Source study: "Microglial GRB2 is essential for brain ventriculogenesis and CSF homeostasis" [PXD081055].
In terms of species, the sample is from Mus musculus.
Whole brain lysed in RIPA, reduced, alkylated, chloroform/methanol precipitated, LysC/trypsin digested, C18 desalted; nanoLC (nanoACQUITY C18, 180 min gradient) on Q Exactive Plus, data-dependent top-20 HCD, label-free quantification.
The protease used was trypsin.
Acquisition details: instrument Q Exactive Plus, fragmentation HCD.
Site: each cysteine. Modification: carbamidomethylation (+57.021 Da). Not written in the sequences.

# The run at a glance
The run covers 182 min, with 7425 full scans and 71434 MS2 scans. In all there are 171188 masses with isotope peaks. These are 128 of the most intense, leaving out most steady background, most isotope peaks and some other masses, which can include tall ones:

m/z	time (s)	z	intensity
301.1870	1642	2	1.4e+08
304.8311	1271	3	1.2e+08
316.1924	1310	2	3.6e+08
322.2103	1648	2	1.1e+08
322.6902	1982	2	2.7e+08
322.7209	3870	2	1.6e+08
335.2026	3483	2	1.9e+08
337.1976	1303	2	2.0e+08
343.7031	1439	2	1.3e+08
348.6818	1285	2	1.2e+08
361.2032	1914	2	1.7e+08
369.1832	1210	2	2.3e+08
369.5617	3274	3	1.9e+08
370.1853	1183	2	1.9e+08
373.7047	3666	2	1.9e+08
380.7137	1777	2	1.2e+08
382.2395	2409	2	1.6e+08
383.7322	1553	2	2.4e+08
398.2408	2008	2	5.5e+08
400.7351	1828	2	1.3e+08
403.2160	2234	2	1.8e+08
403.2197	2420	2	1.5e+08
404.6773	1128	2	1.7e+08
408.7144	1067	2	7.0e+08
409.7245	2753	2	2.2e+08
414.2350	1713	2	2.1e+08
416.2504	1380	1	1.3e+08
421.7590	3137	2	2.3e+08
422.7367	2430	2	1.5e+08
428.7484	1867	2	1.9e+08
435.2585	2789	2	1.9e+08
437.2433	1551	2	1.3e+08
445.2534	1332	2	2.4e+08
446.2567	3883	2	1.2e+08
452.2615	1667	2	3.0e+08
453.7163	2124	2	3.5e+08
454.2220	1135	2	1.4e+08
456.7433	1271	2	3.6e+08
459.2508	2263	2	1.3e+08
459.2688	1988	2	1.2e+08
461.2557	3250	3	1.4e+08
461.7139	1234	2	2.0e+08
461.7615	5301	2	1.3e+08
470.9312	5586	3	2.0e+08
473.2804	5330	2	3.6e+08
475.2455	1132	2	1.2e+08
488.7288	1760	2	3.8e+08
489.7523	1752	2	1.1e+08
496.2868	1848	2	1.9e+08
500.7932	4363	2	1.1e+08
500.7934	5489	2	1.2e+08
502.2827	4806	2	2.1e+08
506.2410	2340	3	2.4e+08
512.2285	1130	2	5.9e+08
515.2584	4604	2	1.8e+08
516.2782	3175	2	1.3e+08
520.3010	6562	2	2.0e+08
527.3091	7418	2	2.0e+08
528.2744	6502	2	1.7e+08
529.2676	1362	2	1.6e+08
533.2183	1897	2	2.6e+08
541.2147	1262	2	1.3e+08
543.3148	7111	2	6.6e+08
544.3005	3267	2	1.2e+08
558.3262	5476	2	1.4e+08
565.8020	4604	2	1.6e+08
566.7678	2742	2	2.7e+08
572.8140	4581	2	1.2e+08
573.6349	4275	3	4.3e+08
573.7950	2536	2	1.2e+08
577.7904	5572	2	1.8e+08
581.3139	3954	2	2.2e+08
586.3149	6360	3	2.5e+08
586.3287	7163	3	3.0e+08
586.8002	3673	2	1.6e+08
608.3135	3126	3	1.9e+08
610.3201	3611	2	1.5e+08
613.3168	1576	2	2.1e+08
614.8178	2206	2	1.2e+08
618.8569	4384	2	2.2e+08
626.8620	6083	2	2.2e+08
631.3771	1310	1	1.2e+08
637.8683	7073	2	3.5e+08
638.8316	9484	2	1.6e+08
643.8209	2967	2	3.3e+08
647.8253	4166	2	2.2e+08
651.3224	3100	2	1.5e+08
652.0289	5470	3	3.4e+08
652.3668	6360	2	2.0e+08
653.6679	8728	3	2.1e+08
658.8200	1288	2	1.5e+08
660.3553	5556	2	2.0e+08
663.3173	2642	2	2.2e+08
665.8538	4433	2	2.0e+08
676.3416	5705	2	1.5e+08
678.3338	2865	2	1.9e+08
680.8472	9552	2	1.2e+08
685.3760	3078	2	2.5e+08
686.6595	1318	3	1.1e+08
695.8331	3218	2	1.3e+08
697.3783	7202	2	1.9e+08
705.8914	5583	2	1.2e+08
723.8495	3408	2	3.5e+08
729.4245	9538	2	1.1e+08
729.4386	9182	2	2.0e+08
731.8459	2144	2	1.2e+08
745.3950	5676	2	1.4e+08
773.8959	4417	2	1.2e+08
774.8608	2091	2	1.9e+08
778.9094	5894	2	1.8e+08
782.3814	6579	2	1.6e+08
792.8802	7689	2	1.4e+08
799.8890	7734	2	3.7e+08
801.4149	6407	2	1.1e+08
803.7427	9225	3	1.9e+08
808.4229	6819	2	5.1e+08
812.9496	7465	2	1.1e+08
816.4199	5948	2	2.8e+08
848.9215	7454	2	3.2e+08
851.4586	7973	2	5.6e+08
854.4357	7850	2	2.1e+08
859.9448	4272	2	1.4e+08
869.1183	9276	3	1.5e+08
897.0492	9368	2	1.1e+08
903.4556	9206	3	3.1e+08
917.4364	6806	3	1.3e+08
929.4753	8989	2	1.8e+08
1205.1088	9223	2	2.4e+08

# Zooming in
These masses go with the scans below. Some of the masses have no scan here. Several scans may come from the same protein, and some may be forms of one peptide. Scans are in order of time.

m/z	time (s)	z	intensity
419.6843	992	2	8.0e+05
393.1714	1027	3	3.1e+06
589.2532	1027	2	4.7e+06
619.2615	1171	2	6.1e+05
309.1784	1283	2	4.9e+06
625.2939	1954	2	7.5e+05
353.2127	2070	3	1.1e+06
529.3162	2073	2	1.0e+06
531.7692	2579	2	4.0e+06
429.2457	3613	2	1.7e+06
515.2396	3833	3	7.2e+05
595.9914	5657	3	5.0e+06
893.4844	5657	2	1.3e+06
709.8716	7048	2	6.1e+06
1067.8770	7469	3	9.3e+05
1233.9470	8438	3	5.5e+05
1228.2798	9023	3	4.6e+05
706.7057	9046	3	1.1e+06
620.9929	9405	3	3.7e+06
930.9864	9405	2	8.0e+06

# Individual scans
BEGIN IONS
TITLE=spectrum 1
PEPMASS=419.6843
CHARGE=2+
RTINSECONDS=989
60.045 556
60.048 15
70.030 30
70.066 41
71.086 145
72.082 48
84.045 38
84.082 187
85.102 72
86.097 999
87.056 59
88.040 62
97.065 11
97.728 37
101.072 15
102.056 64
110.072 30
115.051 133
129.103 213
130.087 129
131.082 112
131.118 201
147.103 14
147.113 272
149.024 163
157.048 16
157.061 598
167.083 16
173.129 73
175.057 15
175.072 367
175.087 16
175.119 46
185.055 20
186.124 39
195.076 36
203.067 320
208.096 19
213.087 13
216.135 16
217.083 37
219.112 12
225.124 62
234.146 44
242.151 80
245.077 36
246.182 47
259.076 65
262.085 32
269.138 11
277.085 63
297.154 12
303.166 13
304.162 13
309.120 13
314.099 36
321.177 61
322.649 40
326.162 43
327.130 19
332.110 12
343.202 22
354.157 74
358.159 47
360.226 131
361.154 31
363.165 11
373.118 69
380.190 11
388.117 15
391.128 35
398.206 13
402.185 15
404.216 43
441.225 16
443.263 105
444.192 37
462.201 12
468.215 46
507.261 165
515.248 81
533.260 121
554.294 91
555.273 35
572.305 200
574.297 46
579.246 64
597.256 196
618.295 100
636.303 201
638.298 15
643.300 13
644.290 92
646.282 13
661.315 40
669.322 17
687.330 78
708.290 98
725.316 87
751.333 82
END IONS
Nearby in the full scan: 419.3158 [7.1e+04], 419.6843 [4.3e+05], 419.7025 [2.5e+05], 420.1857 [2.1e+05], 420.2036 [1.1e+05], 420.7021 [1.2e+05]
What each peak is: y1 147.113; y2 246.182; y3 360.226; y4 507.261; y5 636.303; y6 751.333; b2 203.067; b3 332.110; y1-H2O 129.103; y1-NH3 130.087; y3-NH3 343.202; y4-CH4SO 443.263; y5-CH4SO 572.305; y5-H2O 618.295; y6-CH4SO 687.330; b2-H2O 185.055; b3-H2O 314.099; a1 60.045; a2 175.072; M[Oxidation]NV internal 361.154; EM[Oxidation]N-H2O internal 373.118; EM[Oxidation]N internal 391.128; Imm-V 72.082; Imm-E-H2O 84.045; Imm-K-NH3 84.082; Imm-N 87.056; Imm-D 88.040; Imm-E 102.056
Proposed sequence: SDEM[Oxidation]NVK [near certain]
Protein: Myosin light polypeptide 6 (Myl6, Q60605)

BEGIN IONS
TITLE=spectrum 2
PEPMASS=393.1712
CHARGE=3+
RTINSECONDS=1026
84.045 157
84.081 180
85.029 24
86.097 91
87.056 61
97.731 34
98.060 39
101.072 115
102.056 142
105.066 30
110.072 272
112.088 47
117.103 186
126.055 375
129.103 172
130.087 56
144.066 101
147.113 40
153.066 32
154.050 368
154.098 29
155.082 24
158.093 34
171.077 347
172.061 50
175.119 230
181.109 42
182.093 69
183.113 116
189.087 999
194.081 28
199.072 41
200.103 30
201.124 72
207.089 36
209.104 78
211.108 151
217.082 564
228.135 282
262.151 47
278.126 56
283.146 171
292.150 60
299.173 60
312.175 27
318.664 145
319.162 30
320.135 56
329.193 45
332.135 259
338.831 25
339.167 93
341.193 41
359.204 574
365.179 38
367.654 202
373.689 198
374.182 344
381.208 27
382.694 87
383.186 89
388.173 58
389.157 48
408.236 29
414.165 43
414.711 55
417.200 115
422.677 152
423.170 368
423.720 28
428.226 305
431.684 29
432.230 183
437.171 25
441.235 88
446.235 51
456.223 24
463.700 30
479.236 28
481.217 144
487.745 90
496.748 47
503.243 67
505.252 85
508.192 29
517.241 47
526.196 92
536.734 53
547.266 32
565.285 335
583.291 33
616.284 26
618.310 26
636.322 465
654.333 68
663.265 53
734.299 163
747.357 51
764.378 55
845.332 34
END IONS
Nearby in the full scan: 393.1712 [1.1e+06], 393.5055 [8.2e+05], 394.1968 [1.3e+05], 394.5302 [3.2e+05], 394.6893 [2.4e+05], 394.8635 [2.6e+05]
What each peak is: y1 175.119; y2 262.151; y3 359.204; y5 663.265; y5²⁺ 332.135; y6 734.299; y6²⁺ 367.654; y7²⁺ 431.684; y8²⁺ 481.217; b2 217.082; y1-NH3 158.093; y3-H2O 341.193; y4-H3PO4 428.226; y4-H2O 508.192; y5-H3PO4 565.285; y5-H3PO4²⁺ 283.146; y6-H3PO4 636.322; y6-H3PO4²⁺ 318.664; y7-H3PO4 764.378; y7-NH3 845.332; y7-H3PO4²⁺ 382.694; y7-H2O²⁺ 422.677; y7-NH3²⁺ 423.170; y8-H3PO4²⁺ 432.230; y9-H3PO4²⁺ 496.748; y9-H2O²⁺ 536.734; b2-H2O 199.072; a2 189.087; AH-CO internal 181.109; QA internal 200.103; AH internal 209.104; VQ internal 228.135; VQA internal 299.173; Imm-E-H2O 84.045; Imm-Q 101.072; Imm-E 102.056; Imm-H 110.072; Imm-R-NH3 112.088
Proposed sequence: SEVQAHS[Phospho]PSR [near certain]
Protein: Microtubule-associated protein 2 (Map2, P20357)

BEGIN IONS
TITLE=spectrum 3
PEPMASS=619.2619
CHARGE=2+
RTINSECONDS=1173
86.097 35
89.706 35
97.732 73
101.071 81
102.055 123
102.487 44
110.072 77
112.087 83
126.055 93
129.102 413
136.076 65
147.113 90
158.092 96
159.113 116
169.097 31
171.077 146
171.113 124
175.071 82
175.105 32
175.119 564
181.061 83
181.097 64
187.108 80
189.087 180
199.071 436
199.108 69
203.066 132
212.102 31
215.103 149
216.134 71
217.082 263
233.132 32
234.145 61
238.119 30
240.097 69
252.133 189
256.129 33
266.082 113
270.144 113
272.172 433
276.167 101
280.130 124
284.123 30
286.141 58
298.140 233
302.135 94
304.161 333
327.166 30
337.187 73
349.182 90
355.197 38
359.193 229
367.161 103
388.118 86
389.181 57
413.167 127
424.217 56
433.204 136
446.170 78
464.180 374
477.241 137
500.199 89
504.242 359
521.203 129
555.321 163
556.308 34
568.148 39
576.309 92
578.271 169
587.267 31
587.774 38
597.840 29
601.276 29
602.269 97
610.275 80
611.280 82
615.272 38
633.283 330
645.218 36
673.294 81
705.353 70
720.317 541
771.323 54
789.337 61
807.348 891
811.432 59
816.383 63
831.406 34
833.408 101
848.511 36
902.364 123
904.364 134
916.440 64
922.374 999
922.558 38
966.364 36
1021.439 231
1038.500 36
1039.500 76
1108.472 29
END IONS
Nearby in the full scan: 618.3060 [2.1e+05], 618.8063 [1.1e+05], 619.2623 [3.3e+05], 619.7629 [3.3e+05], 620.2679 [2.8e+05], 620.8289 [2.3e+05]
What each peak is: y1 175.119; y2 304.161; y3 433.204; y4 504.242; y5 633.283; y6 720.317; y7 807.348; y8 922.374; y9 1021.439; y10 1108.472; b2 217.082; y1-NH3 158.092; y5-H2O 615.272; y7-H2O 789.337; y8-H2O 904.364; b2-H2O 199.071; b3-H2O 298.140; b4-H2O 413.167; b5-H2O 500.199; a1 102.055; a2 189.087; SV-CO internal 159.113; SV-H2O internal 169.097; SS internal 175.071; SV internal 187.108; DS internal 203.066; VD internal 215.103; SVD-H2O internal 284.123; SVD internal 302.135; Imm-R-NH3 112.087
Proposed sequence: ESVDSSEAEER [near certain]
Protein: RIKEN cDNA 5031439G07 gene (5031439G07Rik, B1APX2)

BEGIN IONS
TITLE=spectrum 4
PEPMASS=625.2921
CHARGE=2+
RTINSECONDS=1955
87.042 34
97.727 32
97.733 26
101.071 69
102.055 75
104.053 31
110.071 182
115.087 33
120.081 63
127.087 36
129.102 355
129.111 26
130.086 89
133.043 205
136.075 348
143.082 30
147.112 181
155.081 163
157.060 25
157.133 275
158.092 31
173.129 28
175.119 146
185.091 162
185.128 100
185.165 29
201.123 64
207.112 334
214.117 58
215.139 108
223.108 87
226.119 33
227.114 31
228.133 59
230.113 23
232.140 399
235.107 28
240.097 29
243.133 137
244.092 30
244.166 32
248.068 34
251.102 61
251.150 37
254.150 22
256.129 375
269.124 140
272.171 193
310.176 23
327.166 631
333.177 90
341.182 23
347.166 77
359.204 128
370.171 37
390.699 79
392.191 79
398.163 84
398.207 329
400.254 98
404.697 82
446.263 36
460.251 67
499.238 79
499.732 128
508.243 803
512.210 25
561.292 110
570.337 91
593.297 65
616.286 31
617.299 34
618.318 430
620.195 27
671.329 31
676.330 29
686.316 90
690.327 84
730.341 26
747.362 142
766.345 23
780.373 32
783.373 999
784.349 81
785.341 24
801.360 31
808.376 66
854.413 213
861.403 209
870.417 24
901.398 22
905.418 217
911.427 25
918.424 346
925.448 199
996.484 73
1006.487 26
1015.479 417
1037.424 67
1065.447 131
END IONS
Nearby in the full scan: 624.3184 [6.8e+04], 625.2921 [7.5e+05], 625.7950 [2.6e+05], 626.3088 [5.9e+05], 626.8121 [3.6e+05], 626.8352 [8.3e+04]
What each peak is: y1 175.119; y2 232.140; y3 347.166; y4 460.251; y5 561.292; y6 618.318; y7 747.362; y8 861.403; y9 918.424; y10 1015.479; y10²⁺ 508.243; b2 235.107; y1-NH3 158.092; y7-NH3 730.341; y9-NH3 901.398; y10-H2O²⁺ 499.238; y10-NH3²⁺ 499.732; a2 207.112; precursor-H2O²⁺ 616.286; PGN internal 269.124; PGNE internal 398.163; Imm-E 102.055; Imm-Y 136.075
Proposed sequence: AYPGNEGTIDGR [near certain]
Protein: RIKEN cDNA 5031439G07 gene (5031439G07Rik, B1APX2)

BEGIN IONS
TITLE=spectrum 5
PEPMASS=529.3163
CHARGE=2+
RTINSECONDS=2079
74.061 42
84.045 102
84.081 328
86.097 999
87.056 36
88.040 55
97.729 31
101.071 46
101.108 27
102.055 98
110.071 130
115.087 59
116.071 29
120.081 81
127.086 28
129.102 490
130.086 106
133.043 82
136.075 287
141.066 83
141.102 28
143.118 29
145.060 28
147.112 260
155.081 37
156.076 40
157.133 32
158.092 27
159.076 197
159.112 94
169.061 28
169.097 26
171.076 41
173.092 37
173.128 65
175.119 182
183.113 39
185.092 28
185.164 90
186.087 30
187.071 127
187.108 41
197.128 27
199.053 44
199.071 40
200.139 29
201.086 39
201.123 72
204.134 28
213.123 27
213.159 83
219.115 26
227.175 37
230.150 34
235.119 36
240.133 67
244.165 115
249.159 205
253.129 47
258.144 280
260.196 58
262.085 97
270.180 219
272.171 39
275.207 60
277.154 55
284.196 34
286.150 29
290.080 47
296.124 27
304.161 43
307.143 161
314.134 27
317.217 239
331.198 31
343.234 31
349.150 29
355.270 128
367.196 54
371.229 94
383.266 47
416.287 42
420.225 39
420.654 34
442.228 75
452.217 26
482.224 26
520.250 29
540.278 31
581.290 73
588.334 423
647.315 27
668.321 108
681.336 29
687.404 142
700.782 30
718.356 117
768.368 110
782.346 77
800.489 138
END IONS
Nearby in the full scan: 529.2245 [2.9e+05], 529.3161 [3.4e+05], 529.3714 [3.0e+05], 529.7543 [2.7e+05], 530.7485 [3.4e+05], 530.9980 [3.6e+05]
What each peak is: y1 147.112; y2 275.207; y5 588.334; y6 687.404; y7 800.489; b2 145.060; b3 258.144; b4 371.229; y1-H2O 129.102; y1-NH3 130.086; b3-H2O 240.133; a3 230.150; a4 343.234; GIL internal 284.196; PSE-H2O internal 296.124; PSE internal 314.134; GILV internal 383.266; PSEK internal 442.228; Imm-E-H2O 84.045; Imm-K-NH3 84.081; Imm-L/I 86.097; Imm-K 101.108; Imm-E 102.055
Proposed sequence: SGILVPSEKK [near certain]
Protein: Microtubule-associated protein 2 (Map2, P20357)

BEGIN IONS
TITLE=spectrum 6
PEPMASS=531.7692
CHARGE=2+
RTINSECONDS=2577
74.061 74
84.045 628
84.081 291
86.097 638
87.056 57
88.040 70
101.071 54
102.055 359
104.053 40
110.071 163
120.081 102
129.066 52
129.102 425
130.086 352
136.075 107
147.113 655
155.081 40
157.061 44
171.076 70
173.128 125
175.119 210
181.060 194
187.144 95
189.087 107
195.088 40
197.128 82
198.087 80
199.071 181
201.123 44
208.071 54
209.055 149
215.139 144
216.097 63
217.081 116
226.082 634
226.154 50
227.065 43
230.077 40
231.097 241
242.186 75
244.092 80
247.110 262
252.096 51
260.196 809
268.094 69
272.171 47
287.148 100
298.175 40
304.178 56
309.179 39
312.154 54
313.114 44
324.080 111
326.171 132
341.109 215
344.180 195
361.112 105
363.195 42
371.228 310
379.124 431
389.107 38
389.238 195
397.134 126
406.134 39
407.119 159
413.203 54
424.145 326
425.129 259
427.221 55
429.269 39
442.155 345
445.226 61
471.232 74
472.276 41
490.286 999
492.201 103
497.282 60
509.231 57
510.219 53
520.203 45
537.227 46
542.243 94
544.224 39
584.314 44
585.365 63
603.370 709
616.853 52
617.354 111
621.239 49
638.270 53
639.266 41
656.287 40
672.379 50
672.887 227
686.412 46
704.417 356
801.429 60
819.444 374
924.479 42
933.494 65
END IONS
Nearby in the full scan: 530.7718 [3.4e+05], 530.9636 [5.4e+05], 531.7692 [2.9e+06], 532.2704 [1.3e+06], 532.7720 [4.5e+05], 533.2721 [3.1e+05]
What each peak is: y1 147.113; y2 260.196; y3 389.238; y4 490.286; y5 603.370; y6 704.417; y7 819.444; y8 933.494; b2 244.092; y1-H2O 129.102; y1-NH3 130.086; y2-H2O 242.186; y3-H2O 371.228; y4-H2O 472.276; y5-H2O 585.365; y6-H2O 686.412; y7-H2O 801.429; b2-H2O 226.082; b2-NH3 227.065; b3-H2O 341.109; b4-H2O 442.155; b6-H2O 656.287; a1 102.055; a2 216.097; TL-CO internal 187.144; DT-CO internal 189.087; TL-H2O internal 197.128; DT-H2O internal 199.071; TL internal 215.139; DT internal 217.081; ND internal 230.077; TE internal 231.097; LTE-H2O internal 326.171; LTE internal 344.180; TLTE internal 445.226; Imm-T 74.061; Imm-E-H2O 84.045; Imm-K-NH3 84.081; Imm-L/I 86.097; Imm-N 87.056; Imm-D 88.040
Proposed sequence: ENDTLTEIK [near certain]
Protein: Tropomodulin-2 (Tmod2, Q9JKK7)

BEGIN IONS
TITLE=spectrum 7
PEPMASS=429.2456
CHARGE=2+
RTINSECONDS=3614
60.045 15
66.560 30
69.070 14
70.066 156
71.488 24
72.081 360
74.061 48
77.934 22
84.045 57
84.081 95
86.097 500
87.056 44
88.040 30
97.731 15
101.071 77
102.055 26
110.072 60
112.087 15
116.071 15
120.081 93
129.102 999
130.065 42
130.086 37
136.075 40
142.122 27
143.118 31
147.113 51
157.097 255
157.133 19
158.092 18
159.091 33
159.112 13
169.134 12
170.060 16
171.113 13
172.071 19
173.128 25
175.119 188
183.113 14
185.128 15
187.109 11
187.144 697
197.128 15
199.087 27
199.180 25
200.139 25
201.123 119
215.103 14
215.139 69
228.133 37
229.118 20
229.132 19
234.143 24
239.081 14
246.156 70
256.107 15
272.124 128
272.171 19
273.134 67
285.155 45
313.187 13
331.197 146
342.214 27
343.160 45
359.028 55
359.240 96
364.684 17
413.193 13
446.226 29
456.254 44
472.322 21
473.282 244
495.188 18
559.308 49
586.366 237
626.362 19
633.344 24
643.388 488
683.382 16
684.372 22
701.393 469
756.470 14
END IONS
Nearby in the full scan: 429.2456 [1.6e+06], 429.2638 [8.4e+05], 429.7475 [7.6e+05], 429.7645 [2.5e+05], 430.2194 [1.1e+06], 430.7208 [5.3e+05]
What each peak is: y1 175.119; y2 246.156; y3 359.240; y4 473.282; y5 586.366; y6 701.393; b2 157.097; b3 272.124; y1-NH3 158.092; y2-NH3 229.132; y3-NH3 342.214; y4-NH3 456.254; y6-NH3 684.372; a2 129.102; LA-CO internal 157.133; LA internal 185.128; VD-CO internal 187.109; LN-CO internal 200.139; DL-CO internal 201.123; VD internal 215.103; LN internal 228.133; DL internal 229.118; DLN internal 343.160; Imm-V 72.081; Imm-L/I 86.097; Imm-N 87.056; Imm-D 88.040; Imm-R-NH3 112.087
Proposed sequence: GVDLNLAR [near certain]
Protein: Calcium/calmodulin-dependent protein kinase kinase 2 (Camkk2, Q8C078)

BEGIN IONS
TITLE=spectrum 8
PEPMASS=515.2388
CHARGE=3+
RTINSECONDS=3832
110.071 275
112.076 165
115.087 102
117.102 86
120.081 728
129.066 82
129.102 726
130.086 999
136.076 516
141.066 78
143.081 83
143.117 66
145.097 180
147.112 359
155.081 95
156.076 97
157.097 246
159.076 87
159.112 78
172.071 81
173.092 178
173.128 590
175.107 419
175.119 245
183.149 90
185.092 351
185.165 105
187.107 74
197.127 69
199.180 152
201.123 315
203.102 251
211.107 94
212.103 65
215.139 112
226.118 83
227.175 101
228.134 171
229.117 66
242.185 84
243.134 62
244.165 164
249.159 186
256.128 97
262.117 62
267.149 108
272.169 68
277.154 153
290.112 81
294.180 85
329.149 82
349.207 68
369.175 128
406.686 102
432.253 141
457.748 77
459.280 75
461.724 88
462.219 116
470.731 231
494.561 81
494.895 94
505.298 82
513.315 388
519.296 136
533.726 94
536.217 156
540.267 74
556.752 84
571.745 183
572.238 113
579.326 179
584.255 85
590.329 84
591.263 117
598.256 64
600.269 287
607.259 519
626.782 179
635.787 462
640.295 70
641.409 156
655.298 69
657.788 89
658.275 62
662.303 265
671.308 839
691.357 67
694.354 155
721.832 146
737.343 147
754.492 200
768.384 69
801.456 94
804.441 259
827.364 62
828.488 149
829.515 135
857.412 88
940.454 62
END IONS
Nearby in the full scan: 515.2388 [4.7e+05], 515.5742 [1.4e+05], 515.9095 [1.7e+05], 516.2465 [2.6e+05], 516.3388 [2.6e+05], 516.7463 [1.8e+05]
What each peak is: nothing assigned
Proposed sequence: no reliable match

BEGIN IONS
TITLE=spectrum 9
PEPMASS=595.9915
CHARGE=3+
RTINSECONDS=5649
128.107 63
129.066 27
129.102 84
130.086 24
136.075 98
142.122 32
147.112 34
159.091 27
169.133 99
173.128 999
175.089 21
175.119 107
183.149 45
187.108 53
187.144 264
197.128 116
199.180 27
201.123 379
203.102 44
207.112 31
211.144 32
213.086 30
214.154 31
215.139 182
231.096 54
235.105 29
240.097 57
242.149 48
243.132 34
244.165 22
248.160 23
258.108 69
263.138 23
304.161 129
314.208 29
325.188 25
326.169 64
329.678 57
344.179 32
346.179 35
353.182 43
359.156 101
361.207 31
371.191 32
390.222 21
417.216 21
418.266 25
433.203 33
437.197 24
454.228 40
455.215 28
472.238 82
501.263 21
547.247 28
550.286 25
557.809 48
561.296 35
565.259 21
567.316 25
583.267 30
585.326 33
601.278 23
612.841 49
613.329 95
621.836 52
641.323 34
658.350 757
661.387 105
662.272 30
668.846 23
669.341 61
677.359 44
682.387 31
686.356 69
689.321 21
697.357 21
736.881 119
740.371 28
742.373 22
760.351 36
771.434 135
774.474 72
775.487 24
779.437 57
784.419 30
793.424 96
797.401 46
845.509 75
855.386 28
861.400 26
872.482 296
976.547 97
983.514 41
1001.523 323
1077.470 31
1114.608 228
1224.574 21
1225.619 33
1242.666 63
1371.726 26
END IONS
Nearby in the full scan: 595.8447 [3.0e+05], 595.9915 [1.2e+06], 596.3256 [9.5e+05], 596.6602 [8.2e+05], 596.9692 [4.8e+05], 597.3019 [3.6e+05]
What each peak is: y1 175.119; y2 304.161; y3 433.203; y4 561.296; y5 658.350; y5²⁺ 329.678; y6 771.434; y7 872.482; y8 1001.523; y8²⁺ 501.263; y9 1114.608; y9²⁺ 557.809; y10 1242.666; y10²⁺ 621.836; y11²⁺ 686.356; y12²⁺ 736.881; y13²⁺ 793.424; b2 201.123; b3 314.208; y5-NH3 641.323; y8-H2O 983.514; y10-NH3²⁺ 613.329; y11-H2O²⁺ 677.359; y13-H2O²⁺ 784.419; a2 173.128; IP-CO internal 183.149; LT-CO internal 187.144; LT-H2O internal 197.128; TE-CO internal 203.102; IP internal 211.144; TE-H2O internal 213.086; QL-CO internal 214.154; LT internal 215.139; TE internal 231.096; EQ-H2O internal 240.097; QL internal 242.149; LE internal 243.132; EQ internal 258.108; LTE-H2O internal 326.169; LTE internal 344.179; EQL-H2O internal 353.182; TEQ internal 359.156; EQL internal 371.191; LTEQ internal 472.238
Proposed sequence: SILTEQLETIPKEER [near certain]
Protein: Microtubule-associated protein 2 (Map2, P20357)

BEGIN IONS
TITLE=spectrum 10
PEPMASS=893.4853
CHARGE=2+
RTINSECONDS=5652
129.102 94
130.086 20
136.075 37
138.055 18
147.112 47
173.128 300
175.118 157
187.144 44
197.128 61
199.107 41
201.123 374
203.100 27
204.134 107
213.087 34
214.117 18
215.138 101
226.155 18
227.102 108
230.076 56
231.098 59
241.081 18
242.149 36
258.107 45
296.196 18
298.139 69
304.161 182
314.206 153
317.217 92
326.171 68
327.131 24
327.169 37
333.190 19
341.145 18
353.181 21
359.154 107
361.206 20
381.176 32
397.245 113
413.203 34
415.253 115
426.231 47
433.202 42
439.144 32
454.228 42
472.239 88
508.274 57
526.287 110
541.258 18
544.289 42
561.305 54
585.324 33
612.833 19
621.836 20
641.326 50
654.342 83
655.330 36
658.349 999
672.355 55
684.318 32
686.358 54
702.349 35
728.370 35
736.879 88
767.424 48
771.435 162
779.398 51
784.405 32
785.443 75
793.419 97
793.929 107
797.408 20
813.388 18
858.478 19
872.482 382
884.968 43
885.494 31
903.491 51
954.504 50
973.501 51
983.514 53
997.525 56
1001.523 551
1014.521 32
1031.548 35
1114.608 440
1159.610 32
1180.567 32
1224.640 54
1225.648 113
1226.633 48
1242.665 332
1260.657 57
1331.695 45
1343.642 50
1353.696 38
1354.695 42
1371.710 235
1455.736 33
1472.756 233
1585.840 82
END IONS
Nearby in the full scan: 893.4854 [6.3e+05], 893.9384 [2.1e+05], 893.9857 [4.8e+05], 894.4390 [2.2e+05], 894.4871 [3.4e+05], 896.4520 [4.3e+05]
The same neutral mass as scan 9, in a different charge state and at about the same time. Recurring here: scan 9's y7, y8, y9, y10, y10²⁺, y11²⁺, y12²⁺ and y13²⁺.
What each peak is: y1 175.118; y2 304.161; y3 433.202; y5 658.349; y6 771.435; y7 872.482; y8 1001.523; y9 1114.608; y10 1242.665; y10²⁺ 621.836; y11 1371.710; y11²⁺ 686.358; y12 1472.756; y12²⁺ 736.879; y13 1585.840; y13²⁺ 793.419; b2 201.123; b3 314.206; b4 415.253; b6 672.355; b7 785.443; y5-NH3 641.326; y8-H2O 983.514; y10-H2O²⁺ 612.833; y11-H2O 1353.696; y12-NH3 1455.736; y12-NH3²⁺ 728.370; b3-H2O 296.196; b4-H2O 397.245; b5-H2O 526.287; b6-H2O 654.342; b6-NH3 655.330; b7-H2O 767.424; b9-H2O 997.525; a2 173.128; precursor-NH3²⁺ 884.968; LT-CO internal 187.144; LT-H2O internal 197.128; TE-CO internal 203.100; TE-H2O internal 213.087; LT internal 215.138; PK internal 226.155; TE internal 231.098; QL internal 242.149; EQ internal 258.107; TEQ-H2O internal 341.145; TEQ internal 359.154; LTEQ internal 472.239; y11-H2O 13C 1354.695
Proposed sequence: SILTEQLETIPKEER [near certain]
Protein: Microtubule-associated protein 2 (Map2, P20357)

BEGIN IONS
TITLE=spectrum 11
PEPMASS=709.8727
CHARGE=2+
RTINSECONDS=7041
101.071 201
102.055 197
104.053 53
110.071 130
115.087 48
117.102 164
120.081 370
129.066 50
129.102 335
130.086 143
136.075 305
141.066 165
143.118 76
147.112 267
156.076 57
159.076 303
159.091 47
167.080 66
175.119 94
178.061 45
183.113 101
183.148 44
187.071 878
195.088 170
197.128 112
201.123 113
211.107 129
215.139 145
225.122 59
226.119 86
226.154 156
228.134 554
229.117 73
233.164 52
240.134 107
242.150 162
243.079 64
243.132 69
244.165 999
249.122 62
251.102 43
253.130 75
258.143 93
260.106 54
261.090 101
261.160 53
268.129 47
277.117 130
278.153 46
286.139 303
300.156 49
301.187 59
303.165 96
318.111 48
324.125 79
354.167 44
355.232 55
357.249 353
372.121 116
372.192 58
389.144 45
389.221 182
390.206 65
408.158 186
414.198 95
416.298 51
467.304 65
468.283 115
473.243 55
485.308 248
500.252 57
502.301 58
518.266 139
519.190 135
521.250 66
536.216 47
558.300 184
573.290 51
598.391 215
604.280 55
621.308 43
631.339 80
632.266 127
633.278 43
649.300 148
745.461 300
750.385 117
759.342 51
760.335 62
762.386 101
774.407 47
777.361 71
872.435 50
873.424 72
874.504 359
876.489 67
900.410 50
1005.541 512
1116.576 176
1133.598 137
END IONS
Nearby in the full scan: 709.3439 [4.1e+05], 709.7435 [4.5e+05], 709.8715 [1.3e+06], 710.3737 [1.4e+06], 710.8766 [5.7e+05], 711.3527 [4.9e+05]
What each peak is: y1 147.112; y2 244.165; y3 357.249; y4 485.308; y5 598.391; y6 745.461; y7 874.504; y8 1005.541; y9 1133.598; b2 187.071; b3 286.139; b4 414.198; y1-H2O 129.102; y1-NH3 130.086; y2-H2O 226.154; y4-NH3 468.283; y9-NH3 1116.576; y9-H2O²⁺ 558.300; b3-H2O 268.129; a2 159.076; a3 258.143; EV-CO internal 201.123; EV-H2O internal 211.107; VQ internal 228.134; EV internal 229.117; FI-CO internal 233.164; IQ internal 242.150; ME-H2O internal 243.079; EF-CO internal 249.122; QM internal 260.106; ME internal 261.090; FI internal 261.160; EF internal 277.117; IQL internal 355.232; MEF internal 408.158; FIQL internal 502.301; QMEF internal 536.216; Imm-Q 101.071; Imm-E 102.055; Imm-M 104.053; Imm-F 120.081
Proposed sequence: GEVQMEFIQLPK [near certain]
Protein: Microtubule-associated protein 2 (Map2, P20357)

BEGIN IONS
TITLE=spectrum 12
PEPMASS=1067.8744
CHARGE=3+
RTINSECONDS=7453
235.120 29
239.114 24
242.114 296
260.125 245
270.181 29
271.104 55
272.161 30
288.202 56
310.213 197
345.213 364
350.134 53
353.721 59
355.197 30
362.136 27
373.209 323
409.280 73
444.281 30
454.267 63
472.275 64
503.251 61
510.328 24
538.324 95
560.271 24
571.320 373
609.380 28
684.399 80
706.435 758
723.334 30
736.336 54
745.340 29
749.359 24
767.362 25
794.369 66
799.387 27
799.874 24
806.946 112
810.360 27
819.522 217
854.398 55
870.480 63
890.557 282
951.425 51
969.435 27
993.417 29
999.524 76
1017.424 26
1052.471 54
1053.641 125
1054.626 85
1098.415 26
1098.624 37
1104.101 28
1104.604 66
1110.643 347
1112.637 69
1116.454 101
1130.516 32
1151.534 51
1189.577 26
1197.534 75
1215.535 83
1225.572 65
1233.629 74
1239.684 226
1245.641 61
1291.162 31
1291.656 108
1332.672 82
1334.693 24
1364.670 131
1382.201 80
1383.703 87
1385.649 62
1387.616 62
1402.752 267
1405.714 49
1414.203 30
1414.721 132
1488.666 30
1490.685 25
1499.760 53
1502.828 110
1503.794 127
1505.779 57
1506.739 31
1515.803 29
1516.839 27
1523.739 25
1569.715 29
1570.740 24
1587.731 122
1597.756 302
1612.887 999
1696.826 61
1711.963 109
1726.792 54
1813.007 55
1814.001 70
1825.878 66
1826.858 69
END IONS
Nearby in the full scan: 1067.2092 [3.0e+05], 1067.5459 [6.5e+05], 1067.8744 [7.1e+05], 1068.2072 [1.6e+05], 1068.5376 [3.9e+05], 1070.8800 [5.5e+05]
What each peak is: nothing assigned
Proposed sequence: unknown

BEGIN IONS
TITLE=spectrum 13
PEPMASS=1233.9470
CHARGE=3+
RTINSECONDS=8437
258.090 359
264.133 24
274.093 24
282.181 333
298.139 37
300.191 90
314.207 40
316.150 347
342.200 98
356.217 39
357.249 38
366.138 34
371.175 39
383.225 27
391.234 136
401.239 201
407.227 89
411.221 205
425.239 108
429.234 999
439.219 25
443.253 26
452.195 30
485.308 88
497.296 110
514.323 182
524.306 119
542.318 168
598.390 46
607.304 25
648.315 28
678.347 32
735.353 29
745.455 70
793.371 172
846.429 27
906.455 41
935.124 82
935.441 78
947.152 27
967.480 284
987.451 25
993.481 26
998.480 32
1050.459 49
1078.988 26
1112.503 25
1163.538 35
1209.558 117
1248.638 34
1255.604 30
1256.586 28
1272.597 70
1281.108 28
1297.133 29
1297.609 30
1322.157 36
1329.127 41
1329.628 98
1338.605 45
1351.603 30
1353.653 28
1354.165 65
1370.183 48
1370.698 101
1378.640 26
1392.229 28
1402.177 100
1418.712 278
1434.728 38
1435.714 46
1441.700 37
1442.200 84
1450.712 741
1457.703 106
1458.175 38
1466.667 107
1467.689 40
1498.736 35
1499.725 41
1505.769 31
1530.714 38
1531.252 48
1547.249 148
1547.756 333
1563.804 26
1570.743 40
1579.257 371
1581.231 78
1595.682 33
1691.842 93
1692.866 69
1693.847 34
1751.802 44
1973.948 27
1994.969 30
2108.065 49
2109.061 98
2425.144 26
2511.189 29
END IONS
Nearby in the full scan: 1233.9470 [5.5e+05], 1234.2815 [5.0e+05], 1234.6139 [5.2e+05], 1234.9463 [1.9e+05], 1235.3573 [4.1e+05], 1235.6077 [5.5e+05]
What each peak is: y3 357.249; y4 485.308; y5 598.390; y6 745.455; y12 1434.728; y14 1691.842; y14²⁺ 846.429; y17 1994.969; y18 2108.065; y22²⁺ 1255.604; y24²⁺ 1353.653; y25²⁺ 1402.177; y26²⁺ 1450.712; y27²⁺ 1530.714; y28²⁺ 1579.257; b3 300.191; b4 429.234; b5 542.318; y25-CH4SO²⁺ 1370.183; y26-CH4SO²⁺ 1418.712; y26-H2O²⁺ 1441.700; y26-NH3²⁺ 1442.200; y27-CH4SO²⁺ 1498.736; y28-CH4SO²⁺ 1547.249; y28-NH3²⁺ 1570.743; b3-H2O 282.181; b4-H2O 411.221; b5-H2O 524.306; a4 401.239; a5 514.323; PC internal 258.090; SVE-H2O internal 298.139; SVE internal 316.150; VEI internal 342.200; IPC internal 371.175; PPPV internal 391.234; PCPP internal 452.195; PPPVSE internal 607.304; PCPPPV internal 648.315; y24²⁺ 13C 1354.165; y28-CH4SO²⁺ 13C 1547.756; y18 13C 2109.061
Proposed sequence: LSVEIPCPPPVSEADLSTDEKGEVQM[Oxidation]EFIQLPK with an M+1 precursor [near certain]
Protein: Microtubule-associated protein 2 (Map2, P20357)

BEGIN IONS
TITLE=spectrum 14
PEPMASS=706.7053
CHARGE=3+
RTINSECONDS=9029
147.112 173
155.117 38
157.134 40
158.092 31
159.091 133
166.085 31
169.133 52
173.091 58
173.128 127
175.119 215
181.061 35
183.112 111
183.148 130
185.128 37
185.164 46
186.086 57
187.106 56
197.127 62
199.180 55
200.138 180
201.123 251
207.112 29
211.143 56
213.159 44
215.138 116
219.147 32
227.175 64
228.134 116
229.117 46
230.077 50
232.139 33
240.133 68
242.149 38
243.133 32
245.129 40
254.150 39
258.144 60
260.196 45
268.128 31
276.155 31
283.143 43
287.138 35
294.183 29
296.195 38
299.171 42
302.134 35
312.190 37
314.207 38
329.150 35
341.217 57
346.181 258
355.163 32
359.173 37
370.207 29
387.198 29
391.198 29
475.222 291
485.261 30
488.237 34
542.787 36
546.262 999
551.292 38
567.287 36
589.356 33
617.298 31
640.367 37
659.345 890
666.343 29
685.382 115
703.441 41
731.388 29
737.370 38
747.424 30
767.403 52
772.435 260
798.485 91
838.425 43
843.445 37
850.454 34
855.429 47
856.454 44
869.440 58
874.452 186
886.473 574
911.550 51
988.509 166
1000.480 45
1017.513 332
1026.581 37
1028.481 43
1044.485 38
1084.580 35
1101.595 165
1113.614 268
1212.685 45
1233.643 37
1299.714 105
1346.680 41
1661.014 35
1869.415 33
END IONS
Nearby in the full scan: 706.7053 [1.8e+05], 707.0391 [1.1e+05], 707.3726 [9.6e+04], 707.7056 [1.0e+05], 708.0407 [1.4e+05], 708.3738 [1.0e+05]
What each peak is: y1 175.119; y2 232.139; y3 346.181; y4 475.222; y5 546.262; y6 659.345; y7 772.435; y8 886.473; y9 1017.513; b2 258.144; b8 874.452; b9 988.509; b10 1101.595; b10²⁺ 551.292; b12 1346.680; y1-NH3 158.092; y8-NH3 869.440; y9-NH3 1000.480; b2-H2O 240.133; b3-H2O 387.198; b8-H2O 856.454; b10-NH3 1084.580; b10-NH3²⁺ 542.787; LA-CO internal 157.134; TA internal 173.091; PL-CO internal 183.148; LA internal 185.128; AN internal 186.086; LT-H2O internal 197.127; LL-CO internal 199.180; NL-CO internal 200.138; PL internal 211.143; LT internal 215.138; LL internal 227.175; NL internal 228.134; PLT-H2O internal 294.183; ANL internal 299.171; PLT internal 312.190; NLL internal 341.217; NLM internal 359.173
Proposed sequence: EKFSPLTANLMNLLAENGR [near certain]
Protein: ATP synthase peripheral stalk subunit OSCP, mitochondrial (Atp5po, Q9DB20)

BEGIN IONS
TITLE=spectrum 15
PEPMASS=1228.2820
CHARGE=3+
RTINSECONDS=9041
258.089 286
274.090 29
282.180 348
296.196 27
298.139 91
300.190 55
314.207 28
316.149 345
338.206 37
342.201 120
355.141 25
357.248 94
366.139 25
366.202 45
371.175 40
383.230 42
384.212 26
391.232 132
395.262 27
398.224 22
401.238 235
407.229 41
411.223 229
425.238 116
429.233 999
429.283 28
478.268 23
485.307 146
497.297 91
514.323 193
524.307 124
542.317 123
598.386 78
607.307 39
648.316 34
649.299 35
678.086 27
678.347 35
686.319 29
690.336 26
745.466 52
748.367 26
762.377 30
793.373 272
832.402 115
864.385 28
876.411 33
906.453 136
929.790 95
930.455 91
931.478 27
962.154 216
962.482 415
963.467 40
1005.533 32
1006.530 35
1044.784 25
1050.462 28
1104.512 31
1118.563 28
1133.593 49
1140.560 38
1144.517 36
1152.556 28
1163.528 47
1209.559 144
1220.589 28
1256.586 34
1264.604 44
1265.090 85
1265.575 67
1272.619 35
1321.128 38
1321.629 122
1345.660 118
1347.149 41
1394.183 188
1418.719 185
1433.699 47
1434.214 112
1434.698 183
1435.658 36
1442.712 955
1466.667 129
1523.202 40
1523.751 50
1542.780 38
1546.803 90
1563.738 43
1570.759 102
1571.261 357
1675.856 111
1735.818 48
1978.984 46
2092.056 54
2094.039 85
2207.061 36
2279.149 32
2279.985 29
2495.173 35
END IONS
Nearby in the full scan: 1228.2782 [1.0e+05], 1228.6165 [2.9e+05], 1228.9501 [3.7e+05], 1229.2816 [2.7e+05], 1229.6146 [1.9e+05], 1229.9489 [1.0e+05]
Against scan 11, the neutral mass is about 2264.09 Da heavier. Shared peaks include scan 11's y3, y4, y5, y6, y8 and y9.
What each peak is: y3 357.248; y4 485.307; y5 598.386; y6 745.466; y8 1005.533; y9 1133.593; y12 1418.719; y13 1546.803; y14 1675.856; y17 1978.984; y18 2092.056; y19 2207.061; y24²⁺ 1345.660; y25²⁺ 1394.183; y26²⁺ 1442.712; y28²⁺ 1571.261; b3 300.190; b4 429.233; b5 542.317; y26-H2O²⁺ 1433.699; y26-NH3²⁺ 1434.214; b3-H2O 282.180; b4-H2O 411.223; b5-H2O 524.307; b22-H2O²⁺ 1152.556; a4 401.238; a5 514.323; PC internal 258.089; SVE-H2O internal 298.139; SVE internal 316.149; VEI internal 342.201; PCP internal 355.141; IPC internal 371.175; PPPV internal 391.232; PPPVSE internal 607.307; PCPPPV internal 648.316; y8 13C 1006.530
Proposed sequence: LSVEIPCPPPVSEADLSTDEKGEVQMEFIQLPK [near certain]
Protein: Microtubule-associated protein 2 (Map2, P20357)

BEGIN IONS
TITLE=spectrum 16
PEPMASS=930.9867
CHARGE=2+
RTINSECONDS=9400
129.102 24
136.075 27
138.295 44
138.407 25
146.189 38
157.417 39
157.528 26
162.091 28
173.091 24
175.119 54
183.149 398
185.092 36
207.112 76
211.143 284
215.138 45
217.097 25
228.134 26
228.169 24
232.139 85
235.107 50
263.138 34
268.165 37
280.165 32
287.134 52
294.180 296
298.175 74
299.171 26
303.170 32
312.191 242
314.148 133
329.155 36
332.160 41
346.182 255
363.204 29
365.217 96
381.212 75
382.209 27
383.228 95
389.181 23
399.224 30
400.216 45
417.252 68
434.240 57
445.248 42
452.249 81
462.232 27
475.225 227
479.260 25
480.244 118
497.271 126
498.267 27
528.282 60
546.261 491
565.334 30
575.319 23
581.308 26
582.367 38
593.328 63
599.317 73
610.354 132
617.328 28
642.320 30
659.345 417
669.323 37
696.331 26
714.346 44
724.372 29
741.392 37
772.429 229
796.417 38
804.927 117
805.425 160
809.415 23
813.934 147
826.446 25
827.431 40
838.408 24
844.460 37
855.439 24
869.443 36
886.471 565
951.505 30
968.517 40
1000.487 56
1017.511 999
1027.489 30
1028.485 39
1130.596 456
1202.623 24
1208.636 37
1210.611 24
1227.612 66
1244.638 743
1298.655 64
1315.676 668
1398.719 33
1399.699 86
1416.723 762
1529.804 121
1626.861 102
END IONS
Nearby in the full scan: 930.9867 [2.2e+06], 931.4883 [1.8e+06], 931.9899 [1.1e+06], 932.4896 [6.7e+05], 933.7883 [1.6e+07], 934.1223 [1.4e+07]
Relative to scan 14, the neutral mass is about 257.14 Da lighter. The peaks in common include that scan's y2, y3, y4, y5, y6, y7, y8 and y9. Shifted by that mass: that scan's b8 to 617.328 (b6 here), b10 to 844.460 (b8 here).
What each peak is: y1 175.119; y2 232.139; y3 346.182; y4 475.225; y5 546.261; y6 659.345; y7 772.429; y8 886.471; y9 1017.511; y10 1130.596; y11 1244.638; y12 1315.676; y13 1416.723; y14 1529.804; y15 1626.861; y15²⁺ 813.934; b2 235.107; b3 332.160; b4 445.248; b6 617.328; b8 844.460; b11 1202.623; y3-NH3 329.155; y6-NH3 642.320; y8-NH3 869.443; y9-NH3 1000.487; y11-NH3 1227.612; y12-NH3 1298.655; y13-H2O 1398.719; y13-NH3 1399.699; y15-H2O²⁺ 804.927; y15-NH3²⁺ 805.425; b2-H2O 217.097; b3-H2O 314.148; b5-H2O 528.282; b6-H2O 599.317; b7-NH3 714.346; b8-H2O 826.446; b8-NH3 827.431; a2 207.112; a4 417.252; TA internal 173.091; PL-CO internal 183.149; SP internal 185.092; PL internal 211.143; LT internal 215.138; NL internal 228.134; SPL-H2O internal 280.165; TAN internal 287.134; PLT-H2O internal 294.180; SPL internal 298.175; ANL internal 299.171; PLT internal 312.191; PLTA internal 383.228; SPLT internal 399.224; LTAN internal 400.216; PLTAN internal 497.271; PLTANL internal 610.354
Proposed sequence: FSPLTANLMNLLAENGR [near certain]
Protein: ATP synthase peripheral stalk subunit OSCP, mitochondrial (Atp5po, Q9DB20)

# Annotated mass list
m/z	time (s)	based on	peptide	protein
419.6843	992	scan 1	SDEM[Oxidation]NVK	Myl6
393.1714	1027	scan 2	SEVQAHS[Phospho]PSR	Map2
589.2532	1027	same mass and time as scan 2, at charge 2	SEVQAHS[Phospho]PSR	Map2
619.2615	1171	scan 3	ESVDSSEAEER	RIKEN cDNA 5031439G07 gene (B1APX2)
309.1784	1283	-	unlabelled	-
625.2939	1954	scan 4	AYPGNEGTIDGR	RIKEN cDNA 5031439G07 gene (B1APX2)
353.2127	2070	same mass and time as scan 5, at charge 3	SGILVPSEKK	Map2
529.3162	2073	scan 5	SGILVPSEKK	Map2
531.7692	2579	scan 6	ENDTLTEIK	Tmod2
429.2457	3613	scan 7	GVDLNLAR	Camkk2
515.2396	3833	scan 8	unlabelled	-
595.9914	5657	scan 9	SILTEQLETIPKEER	Map2
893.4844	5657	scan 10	SILTEQLETIPKEER	Map2
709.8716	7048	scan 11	GEVQMEFIQLPK	Map2
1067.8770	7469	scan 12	unlabelled	-
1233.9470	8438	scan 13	LSVEIPCPPPVSEADLSTDEKGEVQM[Oxidation]EFIQLPK with an M+1 precursor	Map2
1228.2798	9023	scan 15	LSVEIPCPPPVSEADLSTDEKGEVQMEFIQLPK	Map2
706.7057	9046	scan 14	EKFSPLTANLMNLLAENGR	Atp5po
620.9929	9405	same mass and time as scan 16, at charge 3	FSPLTANLMNLLAENGR	Atp5po
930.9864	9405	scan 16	FSPLTANLMNLLAENGR	Atp5po

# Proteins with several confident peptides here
- Scans 2, 5, 9, 10, 11, 13 and 15: 5 peptides of Microtubule-associated protein 2 (Map2, P20357). These scans cover residues 1175-1207, 1403-1417, 1479-1488 and 1635-1644 of its 1828 residues.
- Scans 3 and 4: 2 peptides of RIKEN cDNA 5031439G07 gene (5031439G07Rik, B1APX2). These scans cover residues 29-39 and 103-114 of its 447 residues.
- Scans 14 and 16: 2 peptides of ATP synthase peripheral stalk subunit OSCP, mitochondrial (Atp5po, Q9DB20). These scans cover residues 99-117 of its 213 residues.